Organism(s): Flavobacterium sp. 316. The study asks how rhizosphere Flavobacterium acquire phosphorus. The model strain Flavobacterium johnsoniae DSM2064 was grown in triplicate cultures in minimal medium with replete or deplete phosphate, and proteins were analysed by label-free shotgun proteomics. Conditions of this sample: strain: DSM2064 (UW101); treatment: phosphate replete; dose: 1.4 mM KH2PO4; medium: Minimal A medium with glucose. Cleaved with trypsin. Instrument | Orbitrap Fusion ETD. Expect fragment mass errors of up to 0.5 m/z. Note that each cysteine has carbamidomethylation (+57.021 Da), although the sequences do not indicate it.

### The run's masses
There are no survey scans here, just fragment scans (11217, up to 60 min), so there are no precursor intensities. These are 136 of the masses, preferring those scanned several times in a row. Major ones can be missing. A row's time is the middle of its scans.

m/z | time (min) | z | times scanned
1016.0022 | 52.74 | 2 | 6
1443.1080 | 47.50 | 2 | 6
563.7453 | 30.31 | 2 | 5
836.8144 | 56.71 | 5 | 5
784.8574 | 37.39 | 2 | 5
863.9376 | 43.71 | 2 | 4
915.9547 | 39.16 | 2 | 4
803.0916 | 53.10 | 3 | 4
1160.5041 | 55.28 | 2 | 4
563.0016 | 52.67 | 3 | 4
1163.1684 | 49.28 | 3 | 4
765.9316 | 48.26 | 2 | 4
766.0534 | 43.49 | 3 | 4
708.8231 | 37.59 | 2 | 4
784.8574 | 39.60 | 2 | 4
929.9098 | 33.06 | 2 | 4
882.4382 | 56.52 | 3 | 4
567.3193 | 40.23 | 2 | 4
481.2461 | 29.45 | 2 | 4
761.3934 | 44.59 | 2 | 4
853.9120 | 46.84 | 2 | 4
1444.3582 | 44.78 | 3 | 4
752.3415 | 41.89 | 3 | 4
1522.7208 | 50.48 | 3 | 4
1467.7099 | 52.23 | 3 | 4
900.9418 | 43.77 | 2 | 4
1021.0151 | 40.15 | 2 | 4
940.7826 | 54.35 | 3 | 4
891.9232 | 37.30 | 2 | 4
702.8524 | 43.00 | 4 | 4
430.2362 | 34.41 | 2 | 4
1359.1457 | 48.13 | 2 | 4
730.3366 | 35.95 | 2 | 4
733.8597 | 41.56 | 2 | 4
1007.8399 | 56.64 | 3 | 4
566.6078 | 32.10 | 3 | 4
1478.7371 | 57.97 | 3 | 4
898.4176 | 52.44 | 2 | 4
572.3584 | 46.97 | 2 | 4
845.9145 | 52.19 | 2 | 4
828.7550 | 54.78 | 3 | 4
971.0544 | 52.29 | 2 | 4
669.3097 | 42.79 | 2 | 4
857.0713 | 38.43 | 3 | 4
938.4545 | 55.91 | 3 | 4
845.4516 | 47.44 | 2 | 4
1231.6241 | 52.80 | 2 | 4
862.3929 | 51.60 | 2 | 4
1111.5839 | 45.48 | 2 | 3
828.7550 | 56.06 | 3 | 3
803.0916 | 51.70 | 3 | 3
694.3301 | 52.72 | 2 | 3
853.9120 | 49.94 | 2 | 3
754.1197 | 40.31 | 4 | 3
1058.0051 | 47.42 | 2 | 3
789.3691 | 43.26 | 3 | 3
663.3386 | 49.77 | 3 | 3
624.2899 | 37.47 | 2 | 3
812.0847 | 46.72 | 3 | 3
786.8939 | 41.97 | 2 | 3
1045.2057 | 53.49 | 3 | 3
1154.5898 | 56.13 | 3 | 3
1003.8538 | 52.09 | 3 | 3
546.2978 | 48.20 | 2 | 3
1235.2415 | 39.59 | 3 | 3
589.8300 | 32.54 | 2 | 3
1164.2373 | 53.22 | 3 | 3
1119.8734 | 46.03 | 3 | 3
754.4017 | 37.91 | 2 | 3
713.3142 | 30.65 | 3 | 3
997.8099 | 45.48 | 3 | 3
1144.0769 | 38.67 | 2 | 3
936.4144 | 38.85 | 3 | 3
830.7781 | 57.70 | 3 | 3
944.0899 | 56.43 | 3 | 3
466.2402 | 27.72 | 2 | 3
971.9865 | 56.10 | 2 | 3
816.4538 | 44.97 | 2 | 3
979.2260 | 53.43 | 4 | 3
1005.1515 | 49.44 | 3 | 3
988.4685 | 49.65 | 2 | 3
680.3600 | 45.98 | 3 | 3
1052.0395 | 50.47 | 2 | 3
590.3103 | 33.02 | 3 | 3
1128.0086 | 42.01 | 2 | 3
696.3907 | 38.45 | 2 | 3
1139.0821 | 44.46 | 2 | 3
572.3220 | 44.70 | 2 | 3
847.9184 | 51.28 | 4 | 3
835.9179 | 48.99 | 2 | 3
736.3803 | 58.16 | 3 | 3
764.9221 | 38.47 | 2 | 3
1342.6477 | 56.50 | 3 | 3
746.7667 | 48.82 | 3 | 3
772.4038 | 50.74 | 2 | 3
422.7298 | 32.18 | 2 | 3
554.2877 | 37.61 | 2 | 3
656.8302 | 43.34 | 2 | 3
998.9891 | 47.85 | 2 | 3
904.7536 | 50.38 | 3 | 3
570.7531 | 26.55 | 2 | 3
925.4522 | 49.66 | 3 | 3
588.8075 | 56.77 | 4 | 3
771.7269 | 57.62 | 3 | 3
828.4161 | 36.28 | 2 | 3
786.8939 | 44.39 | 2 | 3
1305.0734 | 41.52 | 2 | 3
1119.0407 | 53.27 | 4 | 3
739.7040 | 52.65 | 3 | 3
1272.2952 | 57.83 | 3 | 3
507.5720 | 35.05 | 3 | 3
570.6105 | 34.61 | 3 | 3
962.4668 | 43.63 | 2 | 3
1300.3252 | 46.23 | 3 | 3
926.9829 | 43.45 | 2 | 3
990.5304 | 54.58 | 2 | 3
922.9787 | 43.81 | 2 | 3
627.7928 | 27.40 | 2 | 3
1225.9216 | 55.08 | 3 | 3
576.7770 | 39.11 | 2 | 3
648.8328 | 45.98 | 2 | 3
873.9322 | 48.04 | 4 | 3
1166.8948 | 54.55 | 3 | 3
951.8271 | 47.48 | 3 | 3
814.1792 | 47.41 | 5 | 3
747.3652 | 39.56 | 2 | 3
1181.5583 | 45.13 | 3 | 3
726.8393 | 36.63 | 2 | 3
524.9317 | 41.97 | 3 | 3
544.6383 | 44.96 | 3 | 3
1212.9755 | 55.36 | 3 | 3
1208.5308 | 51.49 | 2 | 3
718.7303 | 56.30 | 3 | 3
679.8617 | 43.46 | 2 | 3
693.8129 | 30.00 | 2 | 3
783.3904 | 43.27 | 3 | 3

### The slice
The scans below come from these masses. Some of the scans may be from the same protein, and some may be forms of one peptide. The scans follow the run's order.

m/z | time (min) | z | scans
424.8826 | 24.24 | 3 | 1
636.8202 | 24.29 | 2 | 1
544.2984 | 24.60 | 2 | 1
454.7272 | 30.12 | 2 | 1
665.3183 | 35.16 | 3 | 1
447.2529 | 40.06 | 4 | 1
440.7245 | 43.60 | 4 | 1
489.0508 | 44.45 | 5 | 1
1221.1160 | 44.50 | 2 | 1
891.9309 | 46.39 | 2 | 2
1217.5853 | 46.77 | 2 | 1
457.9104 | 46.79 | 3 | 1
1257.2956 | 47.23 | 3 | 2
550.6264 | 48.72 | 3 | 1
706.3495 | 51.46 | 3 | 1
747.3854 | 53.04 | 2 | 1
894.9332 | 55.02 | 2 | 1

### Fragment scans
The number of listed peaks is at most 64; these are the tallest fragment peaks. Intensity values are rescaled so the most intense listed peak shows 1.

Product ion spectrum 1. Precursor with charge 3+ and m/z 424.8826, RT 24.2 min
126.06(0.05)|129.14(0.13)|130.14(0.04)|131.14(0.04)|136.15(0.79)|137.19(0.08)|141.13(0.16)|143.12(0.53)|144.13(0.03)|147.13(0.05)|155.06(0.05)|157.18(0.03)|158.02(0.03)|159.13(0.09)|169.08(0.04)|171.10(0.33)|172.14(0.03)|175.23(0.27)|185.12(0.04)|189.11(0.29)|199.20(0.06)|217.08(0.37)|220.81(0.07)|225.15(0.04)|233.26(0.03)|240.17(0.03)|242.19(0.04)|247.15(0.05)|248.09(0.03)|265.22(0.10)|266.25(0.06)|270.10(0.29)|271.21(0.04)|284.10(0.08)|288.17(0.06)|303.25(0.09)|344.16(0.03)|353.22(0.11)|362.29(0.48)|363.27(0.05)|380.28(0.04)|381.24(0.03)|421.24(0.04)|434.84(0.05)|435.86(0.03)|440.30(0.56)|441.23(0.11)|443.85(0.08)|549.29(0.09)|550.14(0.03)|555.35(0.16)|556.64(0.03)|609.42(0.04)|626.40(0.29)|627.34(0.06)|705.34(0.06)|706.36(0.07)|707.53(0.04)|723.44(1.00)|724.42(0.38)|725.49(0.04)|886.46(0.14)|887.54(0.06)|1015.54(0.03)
Candidate: VASEYPADHKR [99%]
Ion assignments:
175.23	y1+
303.25	y2+
440.30	y3+
555.35	y4+
626.40	y5+
723.44	y6+
362.29	y6++
886.46	y7+
443.85	y7++
1015.54	y8+
171.10	b2+
157.18	y1-H2O+
706.36	y6-NH3+
353.22	y6-H2O++
240.17	b3-H2O+
143.12	a2+
136.15	immonium Y
441.23	y3+ iso1
627.34	y5+ iso1
707.53	y6-NH3+ iso1
724.42	y6+ iso1
887.54	y7+ iso1

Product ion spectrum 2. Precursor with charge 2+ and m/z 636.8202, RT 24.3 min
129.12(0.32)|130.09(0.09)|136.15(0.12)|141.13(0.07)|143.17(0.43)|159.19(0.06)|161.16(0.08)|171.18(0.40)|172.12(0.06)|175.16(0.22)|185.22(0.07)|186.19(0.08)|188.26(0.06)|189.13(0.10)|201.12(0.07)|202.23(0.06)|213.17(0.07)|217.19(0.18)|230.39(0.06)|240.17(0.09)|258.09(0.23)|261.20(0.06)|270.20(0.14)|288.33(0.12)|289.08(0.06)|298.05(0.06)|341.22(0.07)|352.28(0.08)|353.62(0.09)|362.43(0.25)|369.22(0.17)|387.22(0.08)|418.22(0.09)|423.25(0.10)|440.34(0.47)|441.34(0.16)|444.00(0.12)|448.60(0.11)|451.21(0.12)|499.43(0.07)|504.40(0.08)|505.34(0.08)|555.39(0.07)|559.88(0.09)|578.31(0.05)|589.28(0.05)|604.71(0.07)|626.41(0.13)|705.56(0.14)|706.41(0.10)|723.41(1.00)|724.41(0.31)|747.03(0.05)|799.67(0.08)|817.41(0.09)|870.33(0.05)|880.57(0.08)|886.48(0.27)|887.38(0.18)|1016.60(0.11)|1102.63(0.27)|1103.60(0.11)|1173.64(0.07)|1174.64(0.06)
Same neutral mass as scan 1, in a different charge state and at about the same time. Recurring here: that scan's y1+, y3+, y4+, y5+, y6+, y6++, y7+ and y7++.
Candidate: VASEYPADHKR [99%]
Ion assignments:
175.16	y1+
440.34	y3+
555.39	y4+
626.41	y5+
723.41	y6+
362.43	y6++
886.48	y7+
444.00	y7++
1102.63	y9+
1173.64	y10+
171.18	b2+
258.09	b3+
387.22	b4+
423.25	y3-NH3+
499.43	y8-H2O++
578.31	y10-H2O++
240.17	b3-H2O+
369.22	b4-H2O+
143.17	a2+
136.15	immonium Y
441.34	y3+ iso1
724.41	y6+ iso1
887.38	y7+ iso1
1103.60	y9+ iso1
1174.64	y10+ iso1

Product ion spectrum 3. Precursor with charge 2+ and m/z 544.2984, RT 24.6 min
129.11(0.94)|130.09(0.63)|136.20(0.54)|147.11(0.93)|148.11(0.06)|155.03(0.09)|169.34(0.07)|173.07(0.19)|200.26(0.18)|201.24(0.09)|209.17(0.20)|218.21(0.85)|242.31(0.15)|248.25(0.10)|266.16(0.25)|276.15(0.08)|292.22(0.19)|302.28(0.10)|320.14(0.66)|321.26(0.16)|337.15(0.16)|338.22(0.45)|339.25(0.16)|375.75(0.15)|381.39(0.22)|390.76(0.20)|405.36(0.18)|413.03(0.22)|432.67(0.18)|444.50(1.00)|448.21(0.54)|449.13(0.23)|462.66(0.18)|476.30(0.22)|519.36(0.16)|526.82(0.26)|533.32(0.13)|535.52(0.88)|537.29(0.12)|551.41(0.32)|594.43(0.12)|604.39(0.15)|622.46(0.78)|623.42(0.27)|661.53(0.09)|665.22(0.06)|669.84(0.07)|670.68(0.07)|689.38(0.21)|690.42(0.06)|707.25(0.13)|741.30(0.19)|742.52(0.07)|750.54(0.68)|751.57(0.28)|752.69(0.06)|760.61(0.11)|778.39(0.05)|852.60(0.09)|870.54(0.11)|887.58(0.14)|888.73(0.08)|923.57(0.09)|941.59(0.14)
Candidate: EAHKAGLYAK [99%]
Ion assignments:
147.11	y1+
218.21	y2+
381.39	y3+
551.41	y5+
276.15	y5++
622.46	y6+
750.54	y7+
887.58	y8+
444.50	y8++
338.22	b3+
537.29	b5+
594.43	b6+
870.54	b8+
941.59	b9+
129.11	y1-H2O+
200.26	y2-H2O+
476.30	y4-H2O+
320.14	b3-H2O+
448.21	b4-H2O+
519.36	b5-H2O+
689.38	b7-H2O+
852.60	b8-H2O+
923.57	b9-H2O+
535.52	prec-H2O++
136.20	immonium Y
449.13	b4-H2O+ iso1
623.42	y6+ iso1
751.57	y7+ iso1
888.73	y8+ iso1

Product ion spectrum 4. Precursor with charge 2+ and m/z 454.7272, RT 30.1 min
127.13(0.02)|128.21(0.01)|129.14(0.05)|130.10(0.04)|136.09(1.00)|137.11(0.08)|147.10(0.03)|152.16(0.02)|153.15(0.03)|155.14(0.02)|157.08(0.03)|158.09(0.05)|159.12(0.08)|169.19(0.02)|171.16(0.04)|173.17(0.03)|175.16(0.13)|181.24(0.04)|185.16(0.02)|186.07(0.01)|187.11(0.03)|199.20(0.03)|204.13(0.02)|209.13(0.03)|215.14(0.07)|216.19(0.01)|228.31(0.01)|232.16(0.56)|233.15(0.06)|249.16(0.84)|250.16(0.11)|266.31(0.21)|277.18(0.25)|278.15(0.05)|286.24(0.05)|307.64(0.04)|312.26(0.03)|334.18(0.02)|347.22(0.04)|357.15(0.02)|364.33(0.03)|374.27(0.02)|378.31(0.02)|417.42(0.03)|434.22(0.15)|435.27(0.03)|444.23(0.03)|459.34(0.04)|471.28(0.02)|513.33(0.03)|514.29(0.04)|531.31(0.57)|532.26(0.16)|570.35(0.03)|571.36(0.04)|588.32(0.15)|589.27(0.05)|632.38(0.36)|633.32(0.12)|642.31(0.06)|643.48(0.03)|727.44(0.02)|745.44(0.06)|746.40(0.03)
Candidate: YLTPSDGR [99%]
Ion assignments:
175.16	y1+
232.16	y2+
347.22	y3+
434.22	y4+
531.31	y5+
266.31	y5++
632.38	y6+
745.44	y7+
277.18	b2+
158.09	y1-NH3+
215.14	y2-NH3+
513.33	y5-H2O+
514.29	y5-NH3+
727.44	y7-H2O+
249.16	a2+
435.27	y4+ iso1
532.26	y5+ iso1
633.32	y6+ iso1
746.40	y7+ iso1

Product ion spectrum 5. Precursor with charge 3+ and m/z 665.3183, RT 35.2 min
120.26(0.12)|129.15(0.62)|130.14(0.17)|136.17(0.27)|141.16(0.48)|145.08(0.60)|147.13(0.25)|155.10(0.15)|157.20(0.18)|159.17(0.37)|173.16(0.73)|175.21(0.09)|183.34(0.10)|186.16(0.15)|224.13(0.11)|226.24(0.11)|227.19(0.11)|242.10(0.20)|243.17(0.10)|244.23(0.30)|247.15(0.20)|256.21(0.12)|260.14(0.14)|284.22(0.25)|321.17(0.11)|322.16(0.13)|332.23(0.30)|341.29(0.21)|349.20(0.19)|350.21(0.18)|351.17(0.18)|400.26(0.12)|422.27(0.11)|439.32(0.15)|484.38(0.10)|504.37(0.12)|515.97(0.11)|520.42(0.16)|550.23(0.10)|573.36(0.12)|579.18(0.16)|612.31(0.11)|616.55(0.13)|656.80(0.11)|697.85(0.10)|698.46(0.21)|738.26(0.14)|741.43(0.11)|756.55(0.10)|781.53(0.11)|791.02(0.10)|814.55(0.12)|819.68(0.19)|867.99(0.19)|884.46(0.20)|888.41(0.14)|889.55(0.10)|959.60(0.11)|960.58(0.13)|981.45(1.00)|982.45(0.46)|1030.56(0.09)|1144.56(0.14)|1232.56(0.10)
Candidate: TASPGWYNSAAFEKEAHK [99%]
Ion assignments:
147.13	y1+
284.22	y2+
484.38	y4+
612.31	y5+
741.43	y6+
888.41	y7+
959.60	y8+
1030.56	y9+
515.97	y9++
616.55	y11++
697.85	y12++
791.02	y13++
819.68	y14++
867.99	y15++
579.18	y15+++
173.16	b2+
260.14	b3+
129.15	y1-H2O+
155.10	b2-H2O+
242.10	b3-H2O+
145.08	a2+
120.26	immonium F
136.17	immonium Y
159.17	immonium W
889.55	y7+ iso1

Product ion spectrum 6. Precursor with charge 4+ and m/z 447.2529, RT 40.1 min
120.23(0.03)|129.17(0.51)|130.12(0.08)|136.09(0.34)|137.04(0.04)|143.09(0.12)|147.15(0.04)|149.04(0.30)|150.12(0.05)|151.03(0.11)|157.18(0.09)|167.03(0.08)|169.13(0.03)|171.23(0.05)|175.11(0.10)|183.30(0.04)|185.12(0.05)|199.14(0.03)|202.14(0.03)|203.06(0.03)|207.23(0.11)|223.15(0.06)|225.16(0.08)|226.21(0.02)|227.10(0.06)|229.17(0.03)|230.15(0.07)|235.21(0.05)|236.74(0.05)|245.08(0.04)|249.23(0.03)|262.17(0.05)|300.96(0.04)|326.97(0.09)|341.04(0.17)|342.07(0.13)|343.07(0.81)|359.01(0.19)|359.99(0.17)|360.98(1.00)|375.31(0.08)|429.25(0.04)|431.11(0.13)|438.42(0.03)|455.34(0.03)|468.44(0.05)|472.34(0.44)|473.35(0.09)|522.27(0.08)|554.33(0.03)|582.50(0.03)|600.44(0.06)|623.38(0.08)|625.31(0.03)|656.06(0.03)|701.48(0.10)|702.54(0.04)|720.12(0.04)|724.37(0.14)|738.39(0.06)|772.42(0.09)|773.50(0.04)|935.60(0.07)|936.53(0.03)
Candidate: LAYKFDIYATKPLSR [99%]
Ion assignments:
175.11	y1+
262.17	y2+
375.31	y3+
472.34	y4+
600.44	y5+
701.48	y6+
772.42	y7+
935.60	y8+
468.44	y8++
656.06	y11++
720.12	y12++
185.12	b2+
623.38	b5+
738.39	b6+
455.34	y4-NH3+
157.18	a2+ or y1-H2O+
120.23	immonium F
136.09	immonium Y
473.35	y4+ iso1
702.54	y6+ iso1
773.50	y7+ iso1
936.53	y8+ iso1

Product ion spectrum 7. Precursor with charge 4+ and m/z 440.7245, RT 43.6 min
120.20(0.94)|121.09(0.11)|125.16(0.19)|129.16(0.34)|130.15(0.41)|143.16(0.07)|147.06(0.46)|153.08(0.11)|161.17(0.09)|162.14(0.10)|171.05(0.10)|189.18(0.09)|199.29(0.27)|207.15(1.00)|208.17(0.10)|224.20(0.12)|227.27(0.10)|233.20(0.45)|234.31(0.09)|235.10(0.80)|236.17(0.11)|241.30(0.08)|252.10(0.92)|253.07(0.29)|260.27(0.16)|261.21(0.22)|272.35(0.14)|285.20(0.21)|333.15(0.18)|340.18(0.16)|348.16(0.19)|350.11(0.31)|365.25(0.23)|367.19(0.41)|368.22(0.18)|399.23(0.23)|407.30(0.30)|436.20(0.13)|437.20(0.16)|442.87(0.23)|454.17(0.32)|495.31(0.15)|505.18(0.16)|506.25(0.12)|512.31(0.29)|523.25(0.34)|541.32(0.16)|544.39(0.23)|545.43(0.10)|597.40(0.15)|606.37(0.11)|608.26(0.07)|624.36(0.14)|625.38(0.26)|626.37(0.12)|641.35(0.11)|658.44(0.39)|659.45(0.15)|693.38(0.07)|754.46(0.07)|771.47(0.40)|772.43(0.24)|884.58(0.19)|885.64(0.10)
Candidate: NHDSSTSFLLNHFLK [99%]
Ion assignments:
147.06	y1+
260.27	y2+
407.30	y3+
544.39	y4+
658.44	y5+
771.47	y6+
884.58	y7+
442.87	y7++
252.10	b2+
367.19	b3+
454.17	b4+
541.32	b5+
365.25	b7++
495.31	b9++
129.16	y1-H2O+
641.35	y5-NH3+
754.46	y6-NH3+
235.10	b2-NH3+
350.11	b3-NH3+
437.20	b4-NH3+
523.25	b5-H2O+
224.20	a2+
120.20	immonium F
545.43	y4+ iso1
659.45	y5+ iso1
772.43	y6+ iso1
885.64	y7+ iso1

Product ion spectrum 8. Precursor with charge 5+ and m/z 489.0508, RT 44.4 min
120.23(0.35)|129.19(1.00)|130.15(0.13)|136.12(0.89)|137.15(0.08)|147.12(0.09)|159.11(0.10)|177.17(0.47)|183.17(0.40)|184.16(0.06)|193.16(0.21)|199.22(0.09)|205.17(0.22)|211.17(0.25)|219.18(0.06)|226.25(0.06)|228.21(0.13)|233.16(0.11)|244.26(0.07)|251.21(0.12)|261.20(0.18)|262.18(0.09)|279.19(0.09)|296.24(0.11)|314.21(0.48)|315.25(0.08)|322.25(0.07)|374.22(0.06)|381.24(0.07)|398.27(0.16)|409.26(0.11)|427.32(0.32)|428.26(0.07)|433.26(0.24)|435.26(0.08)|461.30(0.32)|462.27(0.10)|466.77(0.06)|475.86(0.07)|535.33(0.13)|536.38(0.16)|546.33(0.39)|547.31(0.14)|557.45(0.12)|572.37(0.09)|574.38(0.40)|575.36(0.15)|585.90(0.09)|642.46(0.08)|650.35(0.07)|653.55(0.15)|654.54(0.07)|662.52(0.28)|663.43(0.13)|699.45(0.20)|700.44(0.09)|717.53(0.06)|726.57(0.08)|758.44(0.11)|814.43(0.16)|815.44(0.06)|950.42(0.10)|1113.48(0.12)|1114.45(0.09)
Candidate: IPTDFIGFVKPLYGNEDHHNK [99%]
Ion assignments:
147.12	y1+
261.20	y2+
398.27	y3+
535.33	y4+
650.35	y5+
950.42	y8+
475.86	y8++
1113.48	y9+
557.45	y9++
662.52	y11++
585.90	y15+++
211.17	b2+
427.32	b4+
574.38	b5+
129.19	y1-H2O+
244.26	y2-NH3+
381.24	y3-NH3+
653.55	y11-H2O++
717.53	y12-H2O++
193.16	b2-H2O+
409.26	b4-H2O+
183.17	a2+
546.33	a5+
120.23	immonium F
136.12	immonium Y
428.26	b4+ iso1
575.36	b5+ iso1
1114.45	y9+ iso1

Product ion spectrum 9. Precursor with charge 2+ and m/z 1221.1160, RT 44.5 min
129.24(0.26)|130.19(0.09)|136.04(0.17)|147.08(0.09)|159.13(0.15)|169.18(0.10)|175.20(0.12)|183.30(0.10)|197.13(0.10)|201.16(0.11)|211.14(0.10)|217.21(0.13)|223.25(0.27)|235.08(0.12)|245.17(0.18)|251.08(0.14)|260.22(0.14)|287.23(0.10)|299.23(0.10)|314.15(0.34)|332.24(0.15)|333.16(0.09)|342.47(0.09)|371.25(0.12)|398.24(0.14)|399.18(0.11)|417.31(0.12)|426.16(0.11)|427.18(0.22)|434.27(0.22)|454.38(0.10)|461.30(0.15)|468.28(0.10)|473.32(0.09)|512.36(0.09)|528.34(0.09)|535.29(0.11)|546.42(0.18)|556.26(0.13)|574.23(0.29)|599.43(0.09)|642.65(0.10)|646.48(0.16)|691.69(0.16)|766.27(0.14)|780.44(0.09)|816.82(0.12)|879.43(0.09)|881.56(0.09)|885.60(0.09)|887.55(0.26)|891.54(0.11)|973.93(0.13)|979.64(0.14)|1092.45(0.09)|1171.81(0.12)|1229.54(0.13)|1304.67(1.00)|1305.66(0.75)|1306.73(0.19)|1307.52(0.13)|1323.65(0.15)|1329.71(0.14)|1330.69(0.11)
Same neutral mass as scan 8, in a different charge state and at about the same time. Recurring here: scan 8's b2+, b4+, b5+, y1+, y3+ and y4+.
Candidate: IPTDFIGFVKPLYGNEDHHNK [90%]
Ion assignments:
147.08	y1+
398.24	y3+
535.29	y4+
1323.65	y11+
211.14	b2+
427.18	b4+
574.23	b5+
891.54	b8+
556.26	b5-H2O+
183.30	a2+
546.42	a5+
136.04	immonium Y

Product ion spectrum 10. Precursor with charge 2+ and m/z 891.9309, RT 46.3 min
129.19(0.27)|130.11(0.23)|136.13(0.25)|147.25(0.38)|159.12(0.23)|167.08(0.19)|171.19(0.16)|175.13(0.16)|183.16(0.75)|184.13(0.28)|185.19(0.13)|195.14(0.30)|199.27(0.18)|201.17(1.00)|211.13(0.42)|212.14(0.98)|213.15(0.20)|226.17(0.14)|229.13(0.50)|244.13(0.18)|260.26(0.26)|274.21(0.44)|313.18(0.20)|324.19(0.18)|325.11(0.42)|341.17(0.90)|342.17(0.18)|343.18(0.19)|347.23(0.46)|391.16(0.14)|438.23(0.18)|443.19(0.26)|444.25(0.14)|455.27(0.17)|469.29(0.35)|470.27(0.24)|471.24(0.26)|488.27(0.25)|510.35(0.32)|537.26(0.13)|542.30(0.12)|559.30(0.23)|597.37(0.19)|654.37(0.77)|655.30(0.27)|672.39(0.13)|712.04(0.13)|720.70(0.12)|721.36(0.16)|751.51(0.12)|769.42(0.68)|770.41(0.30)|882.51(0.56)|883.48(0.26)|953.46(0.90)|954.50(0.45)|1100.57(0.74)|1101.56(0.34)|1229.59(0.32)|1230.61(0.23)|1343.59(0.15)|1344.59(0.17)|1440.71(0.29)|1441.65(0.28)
Candidate: EVNPNEFALDGSYSLK [99%]
Ion assignments:
147.25	y1+
260.26	y2+
347.23	y3+
510.35	y4+
597.37	y5+
654.37	y6+
769.42	y7+
882.51	y8+
953.46	y9+
1100.57	y10+
1229.59	y11+
1343.59	y12+
672.39	y12++
1440.71	y13+
229.13	b2+
343.18	b3+
129.19	y1-H2O+
712.04	y13-H2O++
211.13	b2-H2O+
325.11	b3-H2O+
537.26	b5-NH3+
201.17	a2+
136.13	immonium Y
770.41	y7+ iso1
883.48	y8+ iso1
954.50	y9+ iso1
1101.56	y10+ iso1
1230.61	y11+ iso1
1441.65	y13+ iso1

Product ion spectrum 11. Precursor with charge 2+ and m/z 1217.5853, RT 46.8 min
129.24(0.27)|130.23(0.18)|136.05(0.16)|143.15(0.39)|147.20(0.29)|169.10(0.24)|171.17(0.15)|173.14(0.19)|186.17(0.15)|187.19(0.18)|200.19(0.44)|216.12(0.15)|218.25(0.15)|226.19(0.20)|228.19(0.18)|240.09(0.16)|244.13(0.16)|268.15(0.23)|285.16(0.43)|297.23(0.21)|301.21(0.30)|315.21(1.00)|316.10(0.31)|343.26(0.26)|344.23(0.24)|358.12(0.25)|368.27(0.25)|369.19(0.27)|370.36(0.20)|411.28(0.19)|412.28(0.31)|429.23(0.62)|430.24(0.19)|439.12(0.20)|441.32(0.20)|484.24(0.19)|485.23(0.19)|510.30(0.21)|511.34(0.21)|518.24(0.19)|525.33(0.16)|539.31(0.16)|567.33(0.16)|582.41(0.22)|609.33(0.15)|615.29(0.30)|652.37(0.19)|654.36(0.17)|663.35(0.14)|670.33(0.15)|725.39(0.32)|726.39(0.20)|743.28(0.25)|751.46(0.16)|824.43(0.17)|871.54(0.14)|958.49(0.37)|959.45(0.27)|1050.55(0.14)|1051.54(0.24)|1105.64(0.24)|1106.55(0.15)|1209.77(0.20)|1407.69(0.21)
Candidate: AAGLADQ(deam)GVATSADVFSQQWNPAK at M+1 [65%] / AAGLADQGVATSADVFSQ(deam)QWNPAK at M+1 [15%] / AAGLADQGVATSADVFSQQWNPAK at M+2 [10%]
The extra dalton could be deamidation or an isotope peak.
Ion assignments, assuming the first:
147.20	y1+
218.25	y2+
315.21	y3+
429.23	y4+
615.29	y5+
743.28	y6+
871.54	y7+
958.49	y8+
1105.64	y9+
143.15	b2+
200.19	b3+
129.24	y1-H2O+
297.23	y3-H2O+
411.28	y4-H2O+
412.28	y4-NH3+
725.39	y6-H2O+
285.16	a4+
430.24	y4+ iso1
959.45	y8+ iso1
1106.55	y9+ iso1

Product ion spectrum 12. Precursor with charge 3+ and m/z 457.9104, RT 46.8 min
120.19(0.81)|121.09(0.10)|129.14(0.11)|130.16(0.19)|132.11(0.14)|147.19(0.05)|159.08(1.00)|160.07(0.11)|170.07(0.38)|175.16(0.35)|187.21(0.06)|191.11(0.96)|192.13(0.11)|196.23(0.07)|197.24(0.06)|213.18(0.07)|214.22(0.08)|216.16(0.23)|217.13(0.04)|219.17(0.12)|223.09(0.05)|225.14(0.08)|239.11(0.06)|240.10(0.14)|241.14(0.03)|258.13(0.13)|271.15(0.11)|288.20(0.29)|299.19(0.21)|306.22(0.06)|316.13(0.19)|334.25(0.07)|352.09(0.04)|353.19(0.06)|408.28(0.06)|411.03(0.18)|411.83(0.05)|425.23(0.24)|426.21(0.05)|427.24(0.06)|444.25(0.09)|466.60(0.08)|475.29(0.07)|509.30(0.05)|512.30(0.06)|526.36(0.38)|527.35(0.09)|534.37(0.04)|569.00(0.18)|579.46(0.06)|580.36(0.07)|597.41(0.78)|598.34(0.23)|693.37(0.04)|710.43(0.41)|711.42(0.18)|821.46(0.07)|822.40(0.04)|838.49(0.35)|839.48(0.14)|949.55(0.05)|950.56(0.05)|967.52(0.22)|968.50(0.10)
Candidate: AFWEQIATHLR [99%]
Ion assignments:
175.16	y1+
288.20	y2+
425.23	y3+
213.18	y3++
526.36	y4+
597.41	y5+
299.19	y5++
710.43	y6+
838.49	y7+
967.52	y8+
219.17	b2+
271.15	y2-NH3+
408.28	y3-NH3+
509.30	y4-NH3+
580.36	y5-NH3+
693.37	y6-NH3+
821.46	y7-NH3+
949.55	y8-H2O+
475.29	y8-H2O++
191.11	a2+
120.19	immonium F
159.08	immonium W
426.21	y3+ iso1
527.35	y4+ iso1
598.34	y5+ iso1
711.42	y6+ iso1
822.40	y7-NH3+ iso1
839.48	y7+ iso1
968.50	y8+ iso1

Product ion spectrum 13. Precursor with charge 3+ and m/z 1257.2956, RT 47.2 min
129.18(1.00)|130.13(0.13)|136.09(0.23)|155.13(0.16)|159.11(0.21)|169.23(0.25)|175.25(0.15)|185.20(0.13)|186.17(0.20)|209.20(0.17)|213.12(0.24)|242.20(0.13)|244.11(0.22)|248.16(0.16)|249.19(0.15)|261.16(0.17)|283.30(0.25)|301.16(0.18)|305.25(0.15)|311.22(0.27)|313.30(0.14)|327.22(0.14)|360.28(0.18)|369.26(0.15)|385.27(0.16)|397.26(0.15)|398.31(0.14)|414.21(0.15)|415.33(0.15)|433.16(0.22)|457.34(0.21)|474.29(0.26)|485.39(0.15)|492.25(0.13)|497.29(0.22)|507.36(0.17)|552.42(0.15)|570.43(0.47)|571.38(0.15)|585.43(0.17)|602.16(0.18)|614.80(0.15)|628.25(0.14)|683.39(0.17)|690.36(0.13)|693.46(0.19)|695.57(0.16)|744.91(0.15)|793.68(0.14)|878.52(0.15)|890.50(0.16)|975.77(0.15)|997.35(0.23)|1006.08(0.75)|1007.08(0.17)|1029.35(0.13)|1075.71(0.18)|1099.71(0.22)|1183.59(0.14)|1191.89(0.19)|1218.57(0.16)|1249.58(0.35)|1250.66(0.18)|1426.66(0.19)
Candidate: DGKPVNYQTGTIIWGEPGTNSQHAFFQLIHQGTK [90%]
Ion assignments:
248.16	y2+
305.25	y3+
433.16	y4+
570.43	y5+
683.39	y6+
1218.57	y10+
1426.66	y12+
878.52	y15++
1006.08	y18++
301.16	b3+
497.29	b5+
129.18	y1-H2O+
155.13	b2-H2O+
136.09	immonium Y
159.11	immonium W
571.38	y5+ iso1

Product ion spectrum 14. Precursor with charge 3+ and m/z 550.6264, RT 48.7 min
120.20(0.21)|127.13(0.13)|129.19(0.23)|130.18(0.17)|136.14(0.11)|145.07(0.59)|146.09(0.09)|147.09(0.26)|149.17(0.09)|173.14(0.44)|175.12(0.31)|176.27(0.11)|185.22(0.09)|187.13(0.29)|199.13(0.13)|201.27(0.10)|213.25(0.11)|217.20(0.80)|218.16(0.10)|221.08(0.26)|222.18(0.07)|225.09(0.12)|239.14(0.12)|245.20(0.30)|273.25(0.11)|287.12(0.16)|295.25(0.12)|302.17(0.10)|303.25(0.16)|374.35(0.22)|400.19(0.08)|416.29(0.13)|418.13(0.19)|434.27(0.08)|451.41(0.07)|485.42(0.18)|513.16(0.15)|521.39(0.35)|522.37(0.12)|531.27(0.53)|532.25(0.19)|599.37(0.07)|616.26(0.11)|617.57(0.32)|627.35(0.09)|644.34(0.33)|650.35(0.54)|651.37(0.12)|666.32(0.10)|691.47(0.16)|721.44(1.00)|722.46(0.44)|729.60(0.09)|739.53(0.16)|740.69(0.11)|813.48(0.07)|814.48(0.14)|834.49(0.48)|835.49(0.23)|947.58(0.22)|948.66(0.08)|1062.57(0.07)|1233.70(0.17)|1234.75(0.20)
Candidate: ATPFGNDLLAEFAKR [99%]
Ion assignments:
175.12	y1+
303.25	y2+
374.35	y3+
521.39	y4+
650.35	y5+
721.44	y6+
834.49	y7+
418.13	y7++
947.58	y8+
1062.57	y9+
1233.70	y11+
617.57	y11++
739.53	y13++
173.14	b2+
729.60	b14-H2O++
145.07	a2+
120.20	immonium F
522.37	y4+ iso1
651.37	y5+ iso1
722.46	y6+ iso1
835.49	y7+ iso1
948.66	y8+ iso1

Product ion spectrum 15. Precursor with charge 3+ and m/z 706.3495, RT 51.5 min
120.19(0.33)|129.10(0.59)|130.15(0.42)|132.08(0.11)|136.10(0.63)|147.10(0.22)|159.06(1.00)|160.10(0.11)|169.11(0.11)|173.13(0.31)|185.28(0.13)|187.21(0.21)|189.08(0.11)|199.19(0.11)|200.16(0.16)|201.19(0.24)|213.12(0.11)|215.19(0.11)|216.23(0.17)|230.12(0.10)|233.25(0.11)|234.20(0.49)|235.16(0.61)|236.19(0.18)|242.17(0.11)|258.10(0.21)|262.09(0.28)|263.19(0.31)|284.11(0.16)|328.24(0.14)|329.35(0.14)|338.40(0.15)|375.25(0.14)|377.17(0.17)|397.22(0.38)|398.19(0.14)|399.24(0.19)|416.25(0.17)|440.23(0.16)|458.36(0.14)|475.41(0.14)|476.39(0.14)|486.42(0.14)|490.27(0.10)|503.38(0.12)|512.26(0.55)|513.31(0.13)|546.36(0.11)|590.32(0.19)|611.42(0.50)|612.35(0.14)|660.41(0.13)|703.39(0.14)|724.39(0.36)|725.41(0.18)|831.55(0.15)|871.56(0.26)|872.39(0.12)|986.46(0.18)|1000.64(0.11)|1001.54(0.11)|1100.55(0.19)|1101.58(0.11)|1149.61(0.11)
Candidate: AEKFNLQWNDFLVDYSK [99%]
Ion assignments:
147.10	y1+
234.20	y2+
397.22	y3+
199.19	y3++
512.26	y4+
611.42	y5+
724.39	y6+
871.56	y7+
986.46	y8+
1100.55	y9+
201.19	b2+
329.35	b3+
476.39	b4+
590.32	b5+
703.39	b6+
831.55	b7+
416.25	b7++
129.10	y1-H2O+
458.36	b4-H2O+
173.13	a2+
120.19	immonium F
136.10	immonium Y
159.06	immonium W
398.19	y3+ iso1
513.31	y4+ iso1
612.35	y5+ iso1
725.41	y6+ iso1
872.39	y7+ iso1
1101.58	y9+ iso1

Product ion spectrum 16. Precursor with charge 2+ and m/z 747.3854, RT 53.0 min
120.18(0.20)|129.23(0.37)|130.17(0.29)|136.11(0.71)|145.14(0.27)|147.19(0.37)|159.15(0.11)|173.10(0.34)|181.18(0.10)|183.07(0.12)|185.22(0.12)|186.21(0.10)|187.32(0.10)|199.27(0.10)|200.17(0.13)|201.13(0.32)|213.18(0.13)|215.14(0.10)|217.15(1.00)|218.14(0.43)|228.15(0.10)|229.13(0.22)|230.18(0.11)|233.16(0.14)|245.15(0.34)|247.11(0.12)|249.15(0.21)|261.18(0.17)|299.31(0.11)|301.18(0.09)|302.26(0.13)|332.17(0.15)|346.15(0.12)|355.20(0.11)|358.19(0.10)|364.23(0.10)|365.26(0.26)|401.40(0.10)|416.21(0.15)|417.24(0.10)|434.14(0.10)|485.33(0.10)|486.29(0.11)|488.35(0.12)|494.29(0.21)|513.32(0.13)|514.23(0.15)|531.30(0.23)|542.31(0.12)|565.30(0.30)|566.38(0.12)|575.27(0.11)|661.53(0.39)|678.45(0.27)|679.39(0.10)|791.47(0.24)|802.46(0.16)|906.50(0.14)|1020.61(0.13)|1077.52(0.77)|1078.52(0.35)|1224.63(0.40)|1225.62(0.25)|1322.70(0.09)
Relative to scan 14, this peptide measures about 156.10 Da lighter. The peaks in common include that scan's b2+. Moved by the same mass: that scan's y2+ to 147.19 (y1+ here), y4+ to 365.26 (y3+ here), y5+ to 494.29 (y4+ here), y6+ to 565.30 (y5+ here), y7+ to 678.45 (y6+ here).
Candidate: ATPFGNDLLAEFAK [99%]
Ion assignments:
147.19	y1+
365.26	y3+
494.29	y4+
565.30	y5+
678.45	y6+
791.47	y7+
906.50	y8+
1020.61	y9+
1077.52	y10+
1224.63	y11+
661.53	y12++
173.10	b2+
417.24	b4+
129.23	y1-H2O+
200.17	y2-H2O+
201.13	y2-NH3+
145.14	a2+
120.18	immonium F
566.38	y5+ iso1
679.39	y6+ iso1
1078.52	y10+ iso1
1225.62	y11+ iso1

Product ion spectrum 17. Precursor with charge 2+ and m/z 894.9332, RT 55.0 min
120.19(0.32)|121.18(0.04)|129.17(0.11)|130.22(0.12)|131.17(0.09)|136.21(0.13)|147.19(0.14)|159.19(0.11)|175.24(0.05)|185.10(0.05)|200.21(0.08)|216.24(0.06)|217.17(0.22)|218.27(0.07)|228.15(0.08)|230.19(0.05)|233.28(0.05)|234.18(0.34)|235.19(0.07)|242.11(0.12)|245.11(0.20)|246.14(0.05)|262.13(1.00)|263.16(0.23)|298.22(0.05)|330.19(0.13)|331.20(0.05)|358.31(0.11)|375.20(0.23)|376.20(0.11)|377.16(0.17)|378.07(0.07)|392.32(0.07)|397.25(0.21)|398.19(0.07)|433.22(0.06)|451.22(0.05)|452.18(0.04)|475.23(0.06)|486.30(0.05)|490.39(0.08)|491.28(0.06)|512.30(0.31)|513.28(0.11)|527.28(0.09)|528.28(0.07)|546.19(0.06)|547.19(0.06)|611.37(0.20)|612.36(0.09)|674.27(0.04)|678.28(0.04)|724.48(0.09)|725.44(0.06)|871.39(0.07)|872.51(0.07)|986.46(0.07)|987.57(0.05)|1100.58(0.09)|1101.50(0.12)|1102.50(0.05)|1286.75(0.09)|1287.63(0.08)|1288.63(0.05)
Compared with scan 15, the neutral mass is about 328.17 Da lighter. Recurring here: that scan's y1+, y3+, y4+, y5+, y6+, y7+, y8+ and y9+. Shifted by that mass: scan 15's b5+ to 262.13 (b2+ here), b6+ to 375.20 (b3+ here).
Candidate: FNLQWNDFLVDYSK [99%]
Ion assignments:
147.19	y1+
397.25	y3+
512.30	y4+
611.37	y5+
724.48	y6+
871.39	y7+
986.46	y8+
1100.58	y9+
1286.75	y10+
262.13	b2+
375.20	b3+
129.17	y1-H2O+
130.22	y1-NH3+
216.24	y2-H2O+
217.17	y2-NH3+
245.11	b2-NH3+
358.31	b3-NH3+
486.30	b4-NH3+
475.23	a4+
234.18	y2+ or a2+
136.21	immonium Y
159.19	immonium W
398.19	y3+ iso1
513.28	y4+ iso1
612.36	y5+ iso1
987.57	y8+ iso1
1287.63	y10+ iso1

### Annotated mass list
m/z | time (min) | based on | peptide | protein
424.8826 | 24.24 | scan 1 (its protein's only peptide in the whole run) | VASEYPADHKR | malP (rests on one peptide)
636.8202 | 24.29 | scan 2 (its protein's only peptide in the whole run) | VASEYPADHKR | malP (rests on one peptide)
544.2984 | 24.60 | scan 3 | EAHKAGLYAK | fabV
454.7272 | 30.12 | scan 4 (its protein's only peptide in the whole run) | YLTPSDGR | Glutamate dehydrogenase (A0ABY0LDI9) (rests on one peptide)
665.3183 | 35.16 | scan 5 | TASPGWYNSAAFEKEAHK | fabV
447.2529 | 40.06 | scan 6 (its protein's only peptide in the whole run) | LAYKFDIYATKPLSR | T9SS C-terminal target domain-containing protein (A0A2N9PB21) (rests on one peptide)
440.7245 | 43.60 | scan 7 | NHDSSTSFLLNHFLK | pgi
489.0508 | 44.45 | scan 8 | IPTDFIGFVKPLYGNEDHHNK | pgi
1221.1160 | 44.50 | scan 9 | IPTDFIGFVKPLYGNEDHHNK | pgi
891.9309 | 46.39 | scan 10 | EVNPNEFALDGSYSLK | Type IX secretion system protein PorV domain-containing protein (A0AAC9D017)
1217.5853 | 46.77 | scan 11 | AAGLADQ(deam)GVATSADVFSQQWNPAK at M+1 (uncertain) | Type IX secretion system protein PorV domain-containing protein (A0AAC9D017)
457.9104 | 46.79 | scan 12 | AFWEQIATHLR | Putative endoglucanase/xyloglucanase (A0A444W0R1)
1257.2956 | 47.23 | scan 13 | DGKPVNYQTGTIIWGEPGTNSQHAFFQLIHQGTK | pgi
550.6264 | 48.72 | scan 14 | ATPFGNDLLAEFAKR | Type I phosphodiesterase/nucleotide pyrophosphatase (A0A444W444)
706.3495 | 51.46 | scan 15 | AEKFNLQWNDFLVDYSK | pgi
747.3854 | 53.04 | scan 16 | ATPFGNDLLAEFAK | Type I phosphodiesterase/nucleotide pyrophosphatase (A0A444W444)
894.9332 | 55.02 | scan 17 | FNLQWNDFLVDYSK | pgi

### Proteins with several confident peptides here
- Scans 3 and 5: 2 peptides of Enoyl-[acyl-carrier-protein] reductase [NADH] (fabV, A0AAC9D6F0, Flavobacterium anhuiense). These scans cover residues 82-105 of its 396 residues.
- Scans 7, 8, 9, 13, 15 and 17: 5 peptides of Glucose-6-phosphate isomerase (pgi, A0AAC9D3M2, Flavobacterium anhuiense). These scans cover residues 40-56, 364-397, 399-419 and 531-545 of its 547 residues.
- Scans 10 and 11: 2 peptides of Type IX secretion system protein PorV domain-containing protein (BB050_01061, A0AAC9D017, Flavobacterium anhuiense). These scans cover residues 40-63 and 131-146 of its 401 residues.
- Scans 14 and 16: 2 peptides of Type I phosphodiesterase/nucleotide pyrophosphatase (NU08_0001, A0A444W444, Flavobacterium anhuiense). These scans cover residues 271-285 of its 551 residues.